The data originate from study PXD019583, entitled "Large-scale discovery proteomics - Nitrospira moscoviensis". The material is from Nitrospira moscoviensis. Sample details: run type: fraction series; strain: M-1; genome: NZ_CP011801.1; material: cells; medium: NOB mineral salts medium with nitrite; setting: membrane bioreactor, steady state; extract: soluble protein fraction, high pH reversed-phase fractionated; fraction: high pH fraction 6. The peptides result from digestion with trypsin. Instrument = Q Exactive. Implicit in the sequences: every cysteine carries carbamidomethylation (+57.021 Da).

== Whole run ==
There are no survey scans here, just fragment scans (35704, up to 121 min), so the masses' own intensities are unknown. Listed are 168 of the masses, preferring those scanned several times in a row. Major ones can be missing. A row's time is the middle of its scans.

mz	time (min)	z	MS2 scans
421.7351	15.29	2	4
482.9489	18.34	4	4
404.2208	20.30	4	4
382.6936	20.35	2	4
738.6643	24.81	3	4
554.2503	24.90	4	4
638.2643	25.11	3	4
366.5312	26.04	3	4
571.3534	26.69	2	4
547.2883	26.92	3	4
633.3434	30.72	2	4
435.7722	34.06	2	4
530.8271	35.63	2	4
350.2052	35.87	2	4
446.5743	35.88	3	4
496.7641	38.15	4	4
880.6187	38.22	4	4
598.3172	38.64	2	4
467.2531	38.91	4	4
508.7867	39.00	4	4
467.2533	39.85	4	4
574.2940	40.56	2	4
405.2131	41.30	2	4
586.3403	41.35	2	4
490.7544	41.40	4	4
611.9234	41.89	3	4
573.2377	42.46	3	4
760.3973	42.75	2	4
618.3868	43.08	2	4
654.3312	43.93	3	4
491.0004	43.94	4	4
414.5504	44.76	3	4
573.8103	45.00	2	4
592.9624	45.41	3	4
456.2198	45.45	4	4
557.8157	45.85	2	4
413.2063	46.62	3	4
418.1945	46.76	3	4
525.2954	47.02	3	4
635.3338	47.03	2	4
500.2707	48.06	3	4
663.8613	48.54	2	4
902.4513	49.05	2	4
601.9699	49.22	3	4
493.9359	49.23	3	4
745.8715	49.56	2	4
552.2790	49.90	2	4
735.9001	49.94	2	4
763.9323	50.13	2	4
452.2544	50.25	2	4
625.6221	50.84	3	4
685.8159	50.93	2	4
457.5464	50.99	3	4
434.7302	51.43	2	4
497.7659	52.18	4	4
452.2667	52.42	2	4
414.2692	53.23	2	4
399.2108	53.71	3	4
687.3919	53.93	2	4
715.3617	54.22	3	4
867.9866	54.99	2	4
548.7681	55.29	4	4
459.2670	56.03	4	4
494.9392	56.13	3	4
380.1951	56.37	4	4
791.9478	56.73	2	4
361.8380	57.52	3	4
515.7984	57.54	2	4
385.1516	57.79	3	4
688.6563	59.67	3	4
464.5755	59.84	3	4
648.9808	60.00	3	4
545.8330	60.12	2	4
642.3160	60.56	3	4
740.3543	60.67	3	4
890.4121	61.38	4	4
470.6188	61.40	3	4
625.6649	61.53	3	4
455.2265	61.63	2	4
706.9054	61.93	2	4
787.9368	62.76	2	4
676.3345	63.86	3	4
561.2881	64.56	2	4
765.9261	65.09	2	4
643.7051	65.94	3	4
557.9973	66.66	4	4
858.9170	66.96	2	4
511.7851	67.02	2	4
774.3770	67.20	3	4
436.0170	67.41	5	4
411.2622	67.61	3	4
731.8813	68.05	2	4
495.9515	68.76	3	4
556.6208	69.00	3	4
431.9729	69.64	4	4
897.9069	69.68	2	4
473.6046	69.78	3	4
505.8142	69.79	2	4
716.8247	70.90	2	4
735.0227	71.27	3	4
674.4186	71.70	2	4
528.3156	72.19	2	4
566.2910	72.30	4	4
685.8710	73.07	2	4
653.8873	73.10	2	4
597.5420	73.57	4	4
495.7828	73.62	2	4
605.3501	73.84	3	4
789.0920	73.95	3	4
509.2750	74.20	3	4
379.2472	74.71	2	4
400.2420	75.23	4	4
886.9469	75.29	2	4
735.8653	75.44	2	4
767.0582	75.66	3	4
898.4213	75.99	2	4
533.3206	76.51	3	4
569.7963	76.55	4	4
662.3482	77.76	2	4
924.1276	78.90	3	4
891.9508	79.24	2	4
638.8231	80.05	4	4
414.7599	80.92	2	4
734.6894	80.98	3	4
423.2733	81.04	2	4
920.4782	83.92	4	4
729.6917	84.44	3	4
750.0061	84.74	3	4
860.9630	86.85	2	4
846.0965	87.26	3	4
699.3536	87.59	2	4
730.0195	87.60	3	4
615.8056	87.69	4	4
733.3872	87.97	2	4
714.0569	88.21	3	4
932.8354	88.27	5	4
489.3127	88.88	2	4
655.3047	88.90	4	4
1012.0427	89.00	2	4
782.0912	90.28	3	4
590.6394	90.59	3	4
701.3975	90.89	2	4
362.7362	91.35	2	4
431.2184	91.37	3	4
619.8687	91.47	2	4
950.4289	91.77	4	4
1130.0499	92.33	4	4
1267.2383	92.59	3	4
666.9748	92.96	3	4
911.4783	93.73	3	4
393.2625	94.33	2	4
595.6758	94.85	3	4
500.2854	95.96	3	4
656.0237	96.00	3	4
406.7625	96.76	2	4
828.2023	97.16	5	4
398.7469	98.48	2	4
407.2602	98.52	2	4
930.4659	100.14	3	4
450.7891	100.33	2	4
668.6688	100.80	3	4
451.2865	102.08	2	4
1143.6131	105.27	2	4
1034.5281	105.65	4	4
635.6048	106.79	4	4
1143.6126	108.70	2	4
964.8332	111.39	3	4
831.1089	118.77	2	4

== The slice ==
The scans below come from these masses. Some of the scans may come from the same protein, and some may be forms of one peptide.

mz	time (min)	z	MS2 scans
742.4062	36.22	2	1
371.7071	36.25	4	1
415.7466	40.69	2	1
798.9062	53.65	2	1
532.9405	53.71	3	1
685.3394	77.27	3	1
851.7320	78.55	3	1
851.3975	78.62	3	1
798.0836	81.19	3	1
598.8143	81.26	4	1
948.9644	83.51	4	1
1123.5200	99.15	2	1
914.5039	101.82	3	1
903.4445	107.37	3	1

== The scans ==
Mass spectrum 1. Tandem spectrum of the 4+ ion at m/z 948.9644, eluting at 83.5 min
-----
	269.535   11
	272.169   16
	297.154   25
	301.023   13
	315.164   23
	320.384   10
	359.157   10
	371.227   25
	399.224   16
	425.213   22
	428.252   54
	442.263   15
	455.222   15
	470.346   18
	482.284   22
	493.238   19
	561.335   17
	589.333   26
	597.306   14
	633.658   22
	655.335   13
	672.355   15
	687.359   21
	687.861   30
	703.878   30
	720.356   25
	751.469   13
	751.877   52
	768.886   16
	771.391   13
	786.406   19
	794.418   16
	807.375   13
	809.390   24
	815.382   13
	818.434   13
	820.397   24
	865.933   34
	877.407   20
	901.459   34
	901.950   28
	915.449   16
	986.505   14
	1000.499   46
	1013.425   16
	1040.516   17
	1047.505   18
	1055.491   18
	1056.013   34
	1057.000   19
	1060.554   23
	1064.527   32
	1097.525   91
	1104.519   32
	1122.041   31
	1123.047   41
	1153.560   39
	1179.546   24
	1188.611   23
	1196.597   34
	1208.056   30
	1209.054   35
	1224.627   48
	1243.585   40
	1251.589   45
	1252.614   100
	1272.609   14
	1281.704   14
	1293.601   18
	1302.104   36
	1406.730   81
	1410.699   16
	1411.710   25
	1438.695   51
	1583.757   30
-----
Proposed peptide: KIEAFTQELQTSGDDQTPALDELRPTVCACLQR with an M+2 precursor
Assignment confidence: very high
From: Sigma subunit DNA-directed RNA polymerase (NITMOv2_1927, A0A0K2GBK0)
Labelled peaks:
m/z 359.157: internal-TQE
m/z 371.227: b3
m/z 442.263: b4
m/z 561.335: a5
m/z 589.333: b5
m/z 633.658: y16^3+
m/z 687.359: y11^2+
m/z 687.861: y11^2+ isotope
m/z 751.877: y12^2+
m/z 809.390: y13^2+
m/z 818.434: b7
m/z 865.933: y14^2+
m/z 901.459: y15^2+
m/z 1000.499: y17^2+
m/z 1056.013: y18-NH3^2+
m/z 1060.554: b9
m/z 1064.527: y18^2+
m/z 1104.519: y9
m/z 1122.041: y19^2+
m/z 1179.546: y20^2+
m/z 1188.611: b10
m/z 1208.056: y21^2+
m/z 1243.585: y10-NH3
m/z 1251.589: y22^2+
m/z 1293.601: y23-NH3^2+
m/z 1302.104: y23^2+

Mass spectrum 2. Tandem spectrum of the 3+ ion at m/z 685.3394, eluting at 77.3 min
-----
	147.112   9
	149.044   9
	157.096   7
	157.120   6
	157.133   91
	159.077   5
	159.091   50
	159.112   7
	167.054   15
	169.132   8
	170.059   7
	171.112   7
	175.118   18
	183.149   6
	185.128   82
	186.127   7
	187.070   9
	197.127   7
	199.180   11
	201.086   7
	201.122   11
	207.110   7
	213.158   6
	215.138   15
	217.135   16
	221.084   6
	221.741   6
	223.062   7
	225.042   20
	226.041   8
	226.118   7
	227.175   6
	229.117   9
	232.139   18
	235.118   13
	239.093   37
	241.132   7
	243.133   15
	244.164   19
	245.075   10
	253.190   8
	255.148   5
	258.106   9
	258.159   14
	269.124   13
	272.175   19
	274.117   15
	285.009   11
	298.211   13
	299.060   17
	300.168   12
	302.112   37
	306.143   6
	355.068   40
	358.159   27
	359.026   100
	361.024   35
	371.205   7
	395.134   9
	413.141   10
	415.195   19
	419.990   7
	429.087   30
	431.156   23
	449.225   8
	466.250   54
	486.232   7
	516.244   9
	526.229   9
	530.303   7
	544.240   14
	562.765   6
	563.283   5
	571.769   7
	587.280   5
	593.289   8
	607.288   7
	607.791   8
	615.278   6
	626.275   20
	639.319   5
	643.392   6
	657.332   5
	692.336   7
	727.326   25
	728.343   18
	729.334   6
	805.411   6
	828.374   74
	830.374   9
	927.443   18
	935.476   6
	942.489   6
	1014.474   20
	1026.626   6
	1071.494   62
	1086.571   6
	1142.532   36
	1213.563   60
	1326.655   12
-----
Proposed peptide: ALIEDWIAAGSVTTCPHGR
Assignment confidence: very high
From: DNA mismatch repair protein MutL (mutL, A0A0K2GGW3)
Labelled peaks:
m/z 157.133: a2
m/z 159.091: immonium W
m/z 175.118: y1
m/z 185.128: b2
m/z 199.180: internal-LI-CO
m/z 201.122: internal-VT
m/z 215.138: internal-IE-CO
m/z 227.175: internal-LI
m/z 232.139: y2
m/z 235.118: internal-PH
m/z 243.133: internal-IE
m/z 245.075: internal-ED
m/z 272.175: internal-WI-CO
m/z 274.117: internal-DW-CO
m/z 298.211: b3
m/z 300.168: internal-WI
m/z 302.112: internal-DW
m/z 358.159: internal-IED
m/z 371.205: internal-WIA
m/z 413.141: internal-EDW-H2O
m/z 415.195: internal-DWI
m/z 431.156: internal-EDW
m/z 449.225: y4-NH3
m/z 466.250: y4
m/z 486.232: internal-DWIA
m/z 544.240: internal-IEDW
m/z 562.765: y11-H2O^2+
m/z 571.769: y11^2+
m/z 607.288: y12^2+
m/z 607.791: y12^2+ isotope
m/z 626.275: y5
m/z 727.326: y6
m/z 828.374: y7
m/z 927.443: y8
m/z 1014.474: y9
m/z 1071.494: y10
m/z 1142.532: y11
m/z 1213.563: y12
m/z 1326.655: y13

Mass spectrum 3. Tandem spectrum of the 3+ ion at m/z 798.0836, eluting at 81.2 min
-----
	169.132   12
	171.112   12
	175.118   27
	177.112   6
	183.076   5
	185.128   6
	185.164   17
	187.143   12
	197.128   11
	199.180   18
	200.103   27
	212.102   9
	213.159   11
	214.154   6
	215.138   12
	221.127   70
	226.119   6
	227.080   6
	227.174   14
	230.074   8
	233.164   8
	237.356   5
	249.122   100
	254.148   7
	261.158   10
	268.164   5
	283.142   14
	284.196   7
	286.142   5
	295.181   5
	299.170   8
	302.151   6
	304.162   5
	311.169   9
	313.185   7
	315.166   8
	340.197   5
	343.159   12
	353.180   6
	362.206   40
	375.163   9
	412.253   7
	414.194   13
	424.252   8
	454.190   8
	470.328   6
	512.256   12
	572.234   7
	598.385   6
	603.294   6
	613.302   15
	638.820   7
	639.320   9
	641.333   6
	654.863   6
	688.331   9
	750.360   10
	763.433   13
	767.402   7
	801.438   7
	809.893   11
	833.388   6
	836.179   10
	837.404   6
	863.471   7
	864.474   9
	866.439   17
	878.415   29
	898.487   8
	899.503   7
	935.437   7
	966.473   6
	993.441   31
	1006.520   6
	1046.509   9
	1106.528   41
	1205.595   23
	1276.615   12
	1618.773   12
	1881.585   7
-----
Proposed peptide: TFLVAQIGGDLAVIDQHTAHER with an M+1 precursor
Assignment confidence: high
From: DNA mismatch repair protein MutL (mutL, A0A0K2GGW3)
Labelled peaks:
m/z 171.112: internal-VA
m/z 175.118: y1
m/z 185.128: internal-LA
m/z 185.164: internal-LV-CO
m/z 200.103: internal-AQ
m/z 213.159: internal-LV
m/z 221.127: a2
m/z 230.074: internal-GGD
m/z 233.164: internal-FL-CO
m/z 249.122: b2
m/z 261.158: internal-FL
m/z 284.196: internal-LVA
m/z 299.170: internal-VAQ
m/z 304.162: y2
m/z 313.185: internal-AQI
m/z 343.159: internal-IGGD
m/z 362.206: b3
m/z 412.253: internal-LVAQ
m/z 512.256: y4
m/z 603.294: y10^2+
m/z 613.302: y5
m/z 638.820: y11^2+
m/z 639.320: y11^2+ isotope
m/z 750.360: y6
m/z 809.893: y15^2+
m/z 866.439: y16^2+
m/z 878.415: y7
m/z 993.441: y8
m/z 1006.520: y19-H2O^2+
m/z 1106.528: y9
m/z 1205.595: y10
m/z 1276.615: y11
m/z 1618.773: y15

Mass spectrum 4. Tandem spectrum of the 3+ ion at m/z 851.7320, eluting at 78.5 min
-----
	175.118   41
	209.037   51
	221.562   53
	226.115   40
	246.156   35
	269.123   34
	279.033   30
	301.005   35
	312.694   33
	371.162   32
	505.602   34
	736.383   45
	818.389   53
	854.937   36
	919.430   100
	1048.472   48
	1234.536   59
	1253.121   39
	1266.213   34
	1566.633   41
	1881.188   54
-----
Proposed peptide: YKGLGEM[+15.9949]NPAQLWETTMNPEAR with an M+1 precursor
Assignment confidence: high
From: DNA gyrase subunit B (gyrB, A0A0K2G792)
Labelled peaks:
m/z 175.118: y1
m/z 246.156: y2
m/z 818.389: y7
m/z 919.430: y8
m/z 1048.472: y9
m/z 1234.536: y10

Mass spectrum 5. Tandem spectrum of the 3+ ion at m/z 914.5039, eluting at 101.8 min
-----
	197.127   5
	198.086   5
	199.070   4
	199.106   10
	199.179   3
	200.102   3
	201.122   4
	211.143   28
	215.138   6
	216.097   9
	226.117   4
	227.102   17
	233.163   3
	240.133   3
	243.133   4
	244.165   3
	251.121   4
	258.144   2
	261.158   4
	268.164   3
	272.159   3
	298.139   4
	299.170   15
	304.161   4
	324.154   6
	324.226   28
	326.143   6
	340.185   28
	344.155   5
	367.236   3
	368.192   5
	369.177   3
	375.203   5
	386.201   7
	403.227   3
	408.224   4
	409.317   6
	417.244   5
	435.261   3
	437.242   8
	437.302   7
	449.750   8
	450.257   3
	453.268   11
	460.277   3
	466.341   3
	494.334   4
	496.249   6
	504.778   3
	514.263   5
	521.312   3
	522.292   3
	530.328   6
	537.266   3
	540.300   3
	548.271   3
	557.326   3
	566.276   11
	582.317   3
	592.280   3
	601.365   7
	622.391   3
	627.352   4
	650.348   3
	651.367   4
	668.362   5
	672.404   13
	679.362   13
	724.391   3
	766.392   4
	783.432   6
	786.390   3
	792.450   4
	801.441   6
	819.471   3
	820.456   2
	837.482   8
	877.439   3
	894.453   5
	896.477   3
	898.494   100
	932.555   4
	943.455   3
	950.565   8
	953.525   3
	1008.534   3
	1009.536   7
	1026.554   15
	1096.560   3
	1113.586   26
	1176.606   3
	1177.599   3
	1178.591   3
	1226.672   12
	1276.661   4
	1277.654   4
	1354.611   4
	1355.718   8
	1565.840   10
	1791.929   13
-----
Proposed peptide: GIQSQPLLIPEPIELSQPEAALLER
Assignment confidence: very high
From: DNA mismatch repair protein MutL (mutL, A0A0K2GGW3)
Labelled peaks:
m/z 198.086: internal-QS-H2O
m/z 199.106: internal-PE-CO
m/z 201.122: internal-LS
m/z 211.143: internal-PL
m/z 215.138: internal-IE-CO
m/z 216.097: internal-QS
m/z 226.117: internal-QP
m/z 227.102: internal-PE
m/z 243.133: internal-IE
m/z 298.139: internal-PEA
m/z 299.170: b3
m/z 304.161: y2
m/z 324.154: internal-PEP
m/z 324.226: internal-PLL
m/z 326.143: internal-QSQ-H2O
m/z 340.185: internal-IPE
m/z 344.155: internal-QSQ
m/z 368.192: b4-H2O
m/z 369.177: b4-NH3
m/z 386.201: b4
m/z 417.244: y3
m/z 449.750: y8^2+
m/z 453.268: internal-LIPE
m/z 496.249: b5-H2O
m/z 504.778: y9-H2O^2+
m/z 514.263: b5
m/z 530.328: y4
m/z 540.300: internal-PIELS
m/z 566.276: internal-PEPIE
m/z 601.365: y5
m/z 668.362: internal-PIELSQ
m/z 672.404: y6
m/z 679.362: internal-PEPIEL
m/z 724.391: b7
m/z 783.432: y14^2+
m/z 801.441: y7
m/z 819.471: b8-H2O
m/z 820.456: b8-NH3
m/z 837.482: b8
m/z 896.477: y16^2+
m/z 898.494: y8
m/z 932.555: b9-H2O
m/z 950.565: b9
m/z 1008.534: y9-H2O
m/z 1009.536: y9-NH3
m/z 1026.554: y9
m/z 1096.560: y10-NH3
m/z 1113.586: y10
m/z 1226.672: y11
m/z 1355.718: y12
m/z 1565.840: y14
m/z 1791.929: y16

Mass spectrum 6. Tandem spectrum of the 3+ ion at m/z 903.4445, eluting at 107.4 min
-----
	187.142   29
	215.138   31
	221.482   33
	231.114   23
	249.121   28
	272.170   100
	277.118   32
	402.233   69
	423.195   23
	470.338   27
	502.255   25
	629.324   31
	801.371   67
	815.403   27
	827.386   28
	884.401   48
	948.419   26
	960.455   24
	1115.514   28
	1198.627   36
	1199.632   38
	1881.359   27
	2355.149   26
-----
Proposed peptide: VTLEDLTGVDEIFTILM[+15.9949]GDEVEPR with an M+1 precursor
Assignment confidence: low
From: DNA gyrase subunit B (gyrB, A0A0K2G792), if the peptide is right
Labelled peaks:
m/z 272.170: y2
m/z 629.324: y5
m/z 801.371: y7
m/z 948.419: y8

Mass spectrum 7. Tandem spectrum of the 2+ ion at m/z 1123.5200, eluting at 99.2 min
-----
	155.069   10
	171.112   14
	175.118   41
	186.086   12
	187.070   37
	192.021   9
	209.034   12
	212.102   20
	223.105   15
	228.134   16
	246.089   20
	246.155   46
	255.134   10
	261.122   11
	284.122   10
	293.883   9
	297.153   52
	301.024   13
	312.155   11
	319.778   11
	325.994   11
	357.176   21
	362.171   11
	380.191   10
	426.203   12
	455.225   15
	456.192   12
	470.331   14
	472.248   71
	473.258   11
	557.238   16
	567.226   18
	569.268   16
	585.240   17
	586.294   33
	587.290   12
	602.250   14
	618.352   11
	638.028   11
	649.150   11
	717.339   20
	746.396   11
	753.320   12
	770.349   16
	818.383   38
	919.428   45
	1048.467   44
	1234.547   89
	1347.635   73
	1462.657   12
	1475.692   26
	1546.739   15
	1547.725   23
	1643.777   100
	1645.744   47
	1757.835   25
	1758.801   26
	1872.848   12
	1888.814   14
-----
Proposed peptide: GLGEMNPAQLWETTMNPEAR with an M+1 precursor
Assignment confidence: very high
From: DNA gyrase subunit B (gyrB, A0A0K2G792)
Labelled peaks:
m/z 171.112: b2
m/z 175.118: y1
m/z 187.070: internal-GE
m/z 212.102: internal-NP
m/z 228.134: b3
m/z 246.089: internal-MN
m/z 246.155: y2
m/z 297.153: internal-PAQ
m/z 357.176: b4
m/z 455.225: y4-NH3
m/z 472.248: y4
m/z 569.268: y5-NH3
m/z 585.240: b6-NH3
m/z 586.294: y5
m/z 602.250: b6
m/z 717.339: y6
m/z 753.320: b8-NH3
m/z 770.349: b8
m/z 818.383: y7
m/z 919.428: y8
m/z 1048.467: y9
m/z 1234.547: y10
m/z 1347.635: y11
m/z 1475.692: y12
m/z 1546.739: y13
m/z 1643.777: y14
m/z 1757.835: y15

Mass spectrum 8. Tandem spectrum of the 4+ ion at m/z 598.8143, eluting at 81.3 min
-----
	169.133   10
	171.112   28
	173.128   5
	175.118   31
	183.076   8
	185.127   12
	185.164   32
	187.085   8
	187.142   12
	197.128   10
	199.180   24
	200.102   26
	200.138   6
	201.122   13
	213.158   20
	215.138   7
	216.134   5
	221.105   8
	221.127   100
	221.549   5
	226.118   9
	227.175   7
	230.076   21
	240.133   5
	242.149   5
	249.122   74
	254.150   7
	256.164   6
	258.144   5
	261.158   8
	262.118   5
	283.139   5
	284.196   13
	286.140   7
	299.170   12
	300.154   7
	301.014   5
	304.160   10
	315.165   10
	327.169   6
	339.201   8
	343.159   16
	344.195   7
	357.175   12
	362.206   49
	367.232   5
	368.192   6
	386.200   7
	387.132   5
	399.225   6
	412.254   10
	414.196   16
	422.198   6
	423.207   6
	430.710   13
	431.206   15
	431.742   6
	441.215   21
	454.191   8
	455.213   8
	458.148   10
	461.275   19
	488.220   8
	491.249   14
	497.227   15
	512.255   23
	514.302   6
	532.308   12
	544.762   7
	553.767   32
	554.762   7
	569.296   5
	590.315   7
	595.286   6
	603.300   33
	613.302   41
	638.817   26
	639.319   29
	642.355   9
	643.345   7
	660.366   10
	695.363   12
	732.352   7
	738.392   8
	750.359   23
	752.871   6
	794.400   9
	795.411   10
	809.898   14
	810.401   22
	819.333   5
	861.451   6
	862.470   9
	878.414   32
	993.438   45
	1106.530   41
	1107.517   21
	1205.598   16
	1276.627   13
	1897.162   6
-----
Proposed peptide: TFLVAQIGGDLAVIDQHTAHER with an M+1 precursor
Assignment confidence: very high
From: DNA mismatch repair protein MutL (mutL, A0A0K2GGW3)
Labelled peaks:
m/z 171.112: internal-VA
m/z 175.118: y1
m/z 185.127: internal-LA
m/z 185.164: internal-LV-CO
m/z 200.102: internal-AQ
m/z 213.158: internal-LV
m/z 221.127: a2
m/z 230.076: internal-GGD
m/z 242.149: internal-QI
m/z 249.122: b2
m/z 261.158: internal-FL
m/z 284.196: internal-LVA
m/z 286.140: internal-GDL
m/z 299.170: internal-VAQ
m/z 300.154: internal-DLA
m/z 304.160: y2
m/z 343.159: internal-IGGD
m/z 344.195: b3-H2O
m/z 357.175: internal-IDQ
m/z 362.206: b3
m/z 412.254: internal-LVAQ
m/z 423.207: y3-H2O
m/z 430.710: y7-H2O^2+
m/z 431.206: y7-NH3^2+
m/z 441.215: y3
m/z 461.275: b4
m/z 488.220: y8-H2O^2+
m/z 497.227: y8^2+
m/z 512.255: y4
m/z 514.302: b5-H2O
m/z 532.308: b5
m/z 544.762: y9-H2O^2+
m/z 553.767: y9^2+
m/z 595.286: y5-H2O
m/z 603.300: y10^2+
m/z 613.302: y5
m/z 638.817: y11^2+
m/z 639.319: y11^2+ isotope
m/z 642.355: b6-H2O
m/z 643.345: b6-NH3
m/z 660.366: b6
m/z 695.363: y12^2+
m/z 732.352: y6-H2O
m/z 750.359: y6
m/z 752.871: y13^2+
m/z 809.898: y15^2+
m/z 810.401: y15^2+ isotope
m/z 878.414: y7
m/z 993.438: y8
m/z 1106.530: y9
m/z 1205.598: y10
m/z 1276.627: y11

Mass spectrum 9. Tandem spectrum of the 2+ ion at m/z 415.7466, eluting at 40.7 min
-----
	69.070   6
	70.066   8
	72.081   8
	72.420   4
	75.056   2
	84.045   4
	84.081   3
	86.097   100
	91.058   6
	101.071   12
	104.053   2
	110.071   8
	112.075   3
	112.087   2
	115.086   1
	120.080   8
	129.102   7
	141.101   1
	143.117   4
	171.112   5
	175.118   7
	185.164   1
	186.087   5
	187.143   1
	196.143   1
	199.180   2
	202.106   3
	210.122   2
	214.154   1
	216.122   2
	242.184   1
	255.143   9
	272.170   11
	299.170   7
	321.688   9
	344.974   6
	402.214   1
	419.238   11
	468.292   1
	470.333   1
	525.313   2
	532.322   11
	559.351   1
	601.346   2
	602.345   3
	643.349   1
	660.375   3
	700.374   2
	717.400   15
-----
Proposed peptide: IGQLFPR
Assignment confidence: very high
From: DNA mismatch repair protein MutL (mutL, A0A0K2GGW3)
Labelled peaks:
m/z 70.066: immonium P
m/z 84.045: immonium Q-NH3
m/z 86.097: immonium L/I
m/z 101.071: immonium Q
m/z 112.087: immonium R-NH3
m/z 120.080: immonium F
m/z 143.117: a2
m/z 171.112: b2
m/z 175.118: y1
m/z 186.087: internal-GQ
m/z 255.143: y2-NH3
m/z 272.170: y2
m/z 299.170: b3
m/z 402.214: y3-NH3
m/z 419.238: y3
m/z 532.322: y4
m/z 643.349: y5-NH3
m/z 660.375: y5
m/z 700.374: y6-NH3
m/z 717.400: y6

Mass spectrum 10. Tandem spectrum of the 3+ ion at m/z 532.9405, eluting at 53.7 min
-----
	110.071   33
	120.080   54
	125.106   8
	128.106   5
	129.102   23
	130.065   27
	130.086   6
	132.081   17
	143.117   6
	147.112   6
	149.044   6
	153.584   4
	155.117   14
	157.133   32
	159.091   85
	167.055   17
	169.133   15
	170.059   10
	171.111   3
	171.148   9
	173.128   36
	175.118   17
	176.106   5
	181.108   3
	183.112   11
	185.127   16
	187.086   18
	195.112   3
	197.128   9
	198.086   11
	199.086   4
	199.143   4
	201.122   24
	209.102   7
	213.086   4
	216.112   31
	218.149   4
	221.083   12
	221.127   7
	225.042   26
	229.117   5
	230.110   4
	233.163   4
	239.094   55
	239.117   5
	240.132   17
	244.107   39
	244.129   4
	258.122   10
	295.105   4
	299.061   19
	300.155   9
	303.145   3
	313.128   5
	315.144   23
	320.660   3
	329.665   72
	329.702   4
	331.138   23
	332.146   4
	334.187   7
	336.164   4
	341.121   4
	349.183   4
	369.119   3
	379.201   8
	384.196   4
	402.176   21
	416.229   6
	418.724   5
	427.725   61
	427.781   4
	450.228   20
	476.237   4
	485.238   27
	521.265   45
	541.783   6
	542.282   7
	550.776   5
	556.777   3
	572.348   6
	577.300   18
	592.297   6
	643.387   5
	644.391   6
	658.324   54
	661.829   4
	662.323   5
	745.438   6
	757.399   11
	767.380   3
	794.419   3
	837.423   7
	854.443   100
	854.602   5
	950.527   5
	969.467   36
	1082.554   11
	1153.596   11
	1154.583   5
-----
Proposed peptide: LSGWAIDPVHATSSR
Assignment confidence: very high
From: DNA mismatch repair protein MutL (mutL, A0A0K2GGW3)
Labelled peaks:
m/z 110.071: immonium H
m/z 157.133: internal-AI-CO
m/z 159.091: immonium W
m/z 169.133: internal-PV-CO
m/z 173.128: a2
m/z 175.118: y1
m/z 181.108: internal-HA-CO
m/z 183.112: b2-H2O
m/z 185.127: internal-AI
m/z 197.128: internal-PV
m/z 201.122: b2
m/z 209.102: internal-HA
m/z 213.086: internal-DP
m/z 216.112: internal-GW-CO
m/z 229.117: internal-ID
m/z 240.132: b3-H2O
m/z 244.107: internal-GW
m/z 258.122: internal-WA
m/z 300.155: internal-AID
m/z 313.128: internal-SGW-H2O
m/z 315.144: internal-GWA
m/z 320.660: y6-H2O^2+
m/z 329.665: y6^2+
m/z 331.138: internal-SGW
m/z 334.187: internal-PVH
m/z 349.183: y3
m/z 379.201: y7^2+
m/z 402.176: internal-SGWA
m/z 418.724: y8-H2O^2+
m/z 427.725: y8^2+
m/z 450.228: y4
m/z 476.237: y9-H2O^2+
m/z 485.238: y9^2+
m/z 521.265: y5
m/z 541.783: y10^2+
m/z 542.282: y10^2+ isotope
m/z 577.300: y11^2+
m/z 658.324: y6
m/z 661.829: y12-NH3^2+
m/z 757.399: y7
m/z 837.423: y8-NH3
m/z 854.443: y8
m/z 969.467: y9
m/z 1082.554: y10
m/z 1153.596: y11

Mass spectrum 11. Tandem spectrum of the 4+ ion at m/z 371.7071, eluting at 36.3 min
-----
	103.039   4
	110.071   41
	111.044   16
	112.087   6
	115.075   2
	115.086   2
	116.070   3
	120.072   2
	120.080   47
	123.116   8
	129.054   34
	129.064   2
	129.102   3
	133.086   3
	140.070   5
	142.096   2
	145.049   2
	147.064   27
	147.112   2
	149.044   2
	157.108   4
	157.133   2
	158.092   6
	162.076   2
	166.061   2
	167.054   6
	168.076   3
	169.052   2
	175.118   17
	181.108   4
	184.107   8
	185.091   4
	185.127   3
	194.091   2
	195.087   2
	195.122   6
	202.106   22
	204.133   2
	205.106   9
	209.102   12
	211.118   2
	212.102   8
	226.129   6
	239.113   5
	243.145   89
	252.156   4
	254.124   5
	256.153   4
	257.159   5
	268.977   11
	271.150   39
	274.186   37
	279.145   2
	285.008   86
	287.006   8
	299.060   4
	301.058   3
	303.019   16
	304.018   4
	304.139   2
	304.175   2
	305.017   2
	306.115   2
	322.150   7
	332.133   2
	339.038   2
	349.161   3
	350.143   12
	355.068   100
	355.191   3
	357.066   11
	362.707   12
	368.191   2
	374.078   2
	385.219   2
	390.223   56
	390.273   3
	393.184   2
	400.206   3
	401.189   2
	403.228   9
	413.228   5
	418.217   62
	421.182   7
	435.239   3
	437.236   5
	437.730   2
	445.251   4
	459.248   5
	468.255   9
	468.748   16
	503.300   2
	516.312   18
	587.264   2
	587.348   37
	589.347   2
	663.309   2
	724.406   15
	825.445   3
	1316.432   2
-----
Proposed peptide: RNFIQTHALEVR
Assignment confidence: very high
From: DNA gyrase subunit B (gyrB, A0A0K2G792)
Labelled peaks:
m/z 110.071: immonium H
m/z 112.087: immonium R-NH3
m/z 120.080: immonium F
m/z 157.108: y1-H2O
m/z 157.133: internal-AL-CO
m/z 158.092: y1-NH3
m/z 175.118: y1
m/z 181.108: internal-HA-CO
m/z 185.127: internal-AL
m/z 209.102: internal-HA
m/z 211.118: internal-TH-CO
m/z 239.113: internal-TH
m/z 254.124: b2-NH3
m/z 257.159: y2-NH3
m/z 271.150: b2
m/z 274.186: y2
m/z 362.707: y6^2+
m/z 385.219: y3-H2O
m/z 390.223: a3
m/z 400.206: b3-H2O
m/z 401.189: b3-NH3
m/z 403.228: y3
m/z 413.228: y7^2+
m/z 418.217: b3
m/z 437.236: b11^3+
m/z 468.255: y8-H2O^2+
m/z 468.748: y8-NH3^2+
m/z 516.312: y4
m/z 587.348: y5
m/z 724.406: y6
m/z 825.445: y7

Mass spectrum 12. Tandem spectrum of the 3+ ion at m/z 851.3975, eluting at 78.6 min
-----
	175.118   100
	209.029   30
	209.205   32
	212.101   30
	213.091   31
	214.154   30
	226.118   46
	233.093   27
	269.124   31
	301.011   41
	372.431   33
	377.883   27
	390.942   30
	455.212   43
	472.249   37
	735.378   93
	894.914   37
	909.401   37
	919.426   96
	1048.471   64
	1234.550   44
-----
Proposed peptide: YKGLGEM[+15.9949]NPAQLWETTMNPEAR
Assignment confidence: high
From: DNA gyrase subunit B (gyrB, A0A0K2G792)
Labelled peaks:
m/z 175.118: y1
m/z 212.101: internal-NP
m/z 233.093: internal-TM
m/z 455.212: b8^2+
m/z 472.249: y4
m/z 909.401: b8
m/z 919.426: y8
m/z 1048.471: y9
m/z 1234.550: y10

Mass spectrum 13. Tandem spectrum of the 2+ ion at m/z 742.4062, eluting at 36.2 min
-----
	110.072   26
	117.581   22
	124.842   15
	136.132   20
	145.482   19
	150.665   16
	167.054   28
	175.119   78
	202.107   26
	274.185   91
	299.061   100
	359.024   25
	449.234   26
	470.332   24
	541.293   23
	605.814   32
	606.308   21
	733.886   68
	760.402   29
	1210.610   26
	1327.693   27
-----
Proposed peptide: RNFIQTHALEVR
Assignment confidence: very high
From: DNA gyrase subunit B (gyrB, A0A0K2G792)
Labelled peaks:
m/z 110.072: immonium H
m/z 175.119: y1
m/z 274.185: y2
m/z 449.234: b7^2+
m/z 541.293: b9^2+
m/z 605.814: b10^2+
m/z 733.886: p-NH3^2+
m/z 760.402: b6
m/z 1210.610: b10
m/z 1327.693: y11

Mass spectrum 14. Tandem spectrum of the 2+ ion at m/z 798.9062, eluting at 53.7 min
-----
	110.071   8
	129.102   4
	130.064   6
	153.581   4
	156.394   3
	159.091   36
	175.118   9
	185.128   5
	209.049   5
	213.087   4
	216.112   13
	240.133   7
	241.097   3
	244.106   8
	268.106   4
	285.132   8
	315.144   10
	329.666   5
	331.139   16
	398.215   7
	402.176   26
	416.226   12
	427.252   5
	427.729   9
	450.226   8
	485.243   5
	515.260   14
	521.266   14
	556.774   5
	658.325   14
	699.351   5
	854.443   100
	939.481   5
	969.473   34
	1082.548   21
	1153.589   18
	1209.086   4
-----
Same neutral mass as scan 10, at another charge and at about the same time. Shared peaks include scan 10's y5, y6, y8, y8^2+, y9, y9^2+, y10 and y11.
Proposed peptide: LSGWAIDPVHATSSR
Assignment confidence: very high
From: DNA mismatch repair protein MutL (mutL, A0A0K2GGW3)
Labelled peaks:
m/z 110.071: immonium H
m/z 159.091: immonium W
m/z 175.118: y1
m/z 185.128: internal-AI
m/z 213.087: internal-DP
m/z 216.112: internal-GW-CO
m/z 240.133: b3-H2O
m/z 244.106: internal-GW
m/z 315.144: internal-GWA
m/z 331.139: internal-SGW
m/z 402.176: internal-SGWA
m/z 427.729: y8^2+
m/z 450.226: y4
m/z 485.243: y9^2+
m/z 515.260: b5
m/z 521.266: y5
m/z 658.325: y6
m/z 854.443: y8
m/z 939.481: b9
m/z 969.473: y9
m/z 1082.548: y10
m/z 1153.589: y11

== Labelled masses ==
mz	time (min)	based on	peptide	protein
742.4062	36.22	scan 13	RNFIQTHALEVR	gyrB
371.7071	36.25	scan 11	RNFIQTHALEVR	gyrB
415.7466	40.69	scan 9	IGQLFPR	mutL
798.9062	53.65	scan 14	LSGWAIDPVHATSSR	mutL
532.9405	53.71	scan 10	LSGWAIDPVHATSSR	mutL
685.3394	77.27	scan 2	ALIEDWIAAGSVTTCPHGR	mutL
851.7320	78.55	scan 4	YKGLGEM[+15.9949]NPAQLWETTMNPEAR with an M+1 precursor	gyrB
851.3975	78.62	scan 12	YKGLGEM[+15.9949]NPAQLWETTMNPEAR	gyrB
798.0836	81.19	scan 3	TFLVAQIGGDLAVIDQHTAHER with an M+1 precursor	mutL
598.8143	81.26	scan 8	TFLVAQIGGDLAVIDQHTAHER with an M+1 precursor	mutL
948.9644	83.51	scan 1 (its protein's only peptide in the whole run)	KIEAFTQELQTSGDDQTPALDELRPTVCACLQR with an M+2 precursor	Sigma subunit DNA-directed RNA polymerase (A0A0K2GBK0) (rests on one peptide)
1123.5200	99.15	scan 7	GLGEMNPAQLWETTMNPEAR with an M+1 precursor	gyrB
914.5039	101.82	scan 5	GIQSQPLLIPEPIELSQPEAALLER	mutL
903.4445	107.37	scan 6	VTLEDLTGVDEIFTILM[+15.9949]GDEVEPR with an M+1 precursor (uncertain)	gyrB, if the peptide is right

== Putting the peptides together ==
- Scans 2, 3, 5, 8, 9, 10 and 14: 5 peptides of DNA mismatch repair protein MutL (mutL, A0A0K2GGW3). These scans cover residues 214-220, 238-252, 412-433, 447-471 and 555-573 of its 593 residues.
- Scans 4, 7, 11, 12 and 13: 3 peptides of DNA gyrase subunit B (gyrB, A0A0K2G792). These scans cover residues 757-778 and 807-818 of its 822 residues. Scan 6 may belong here too.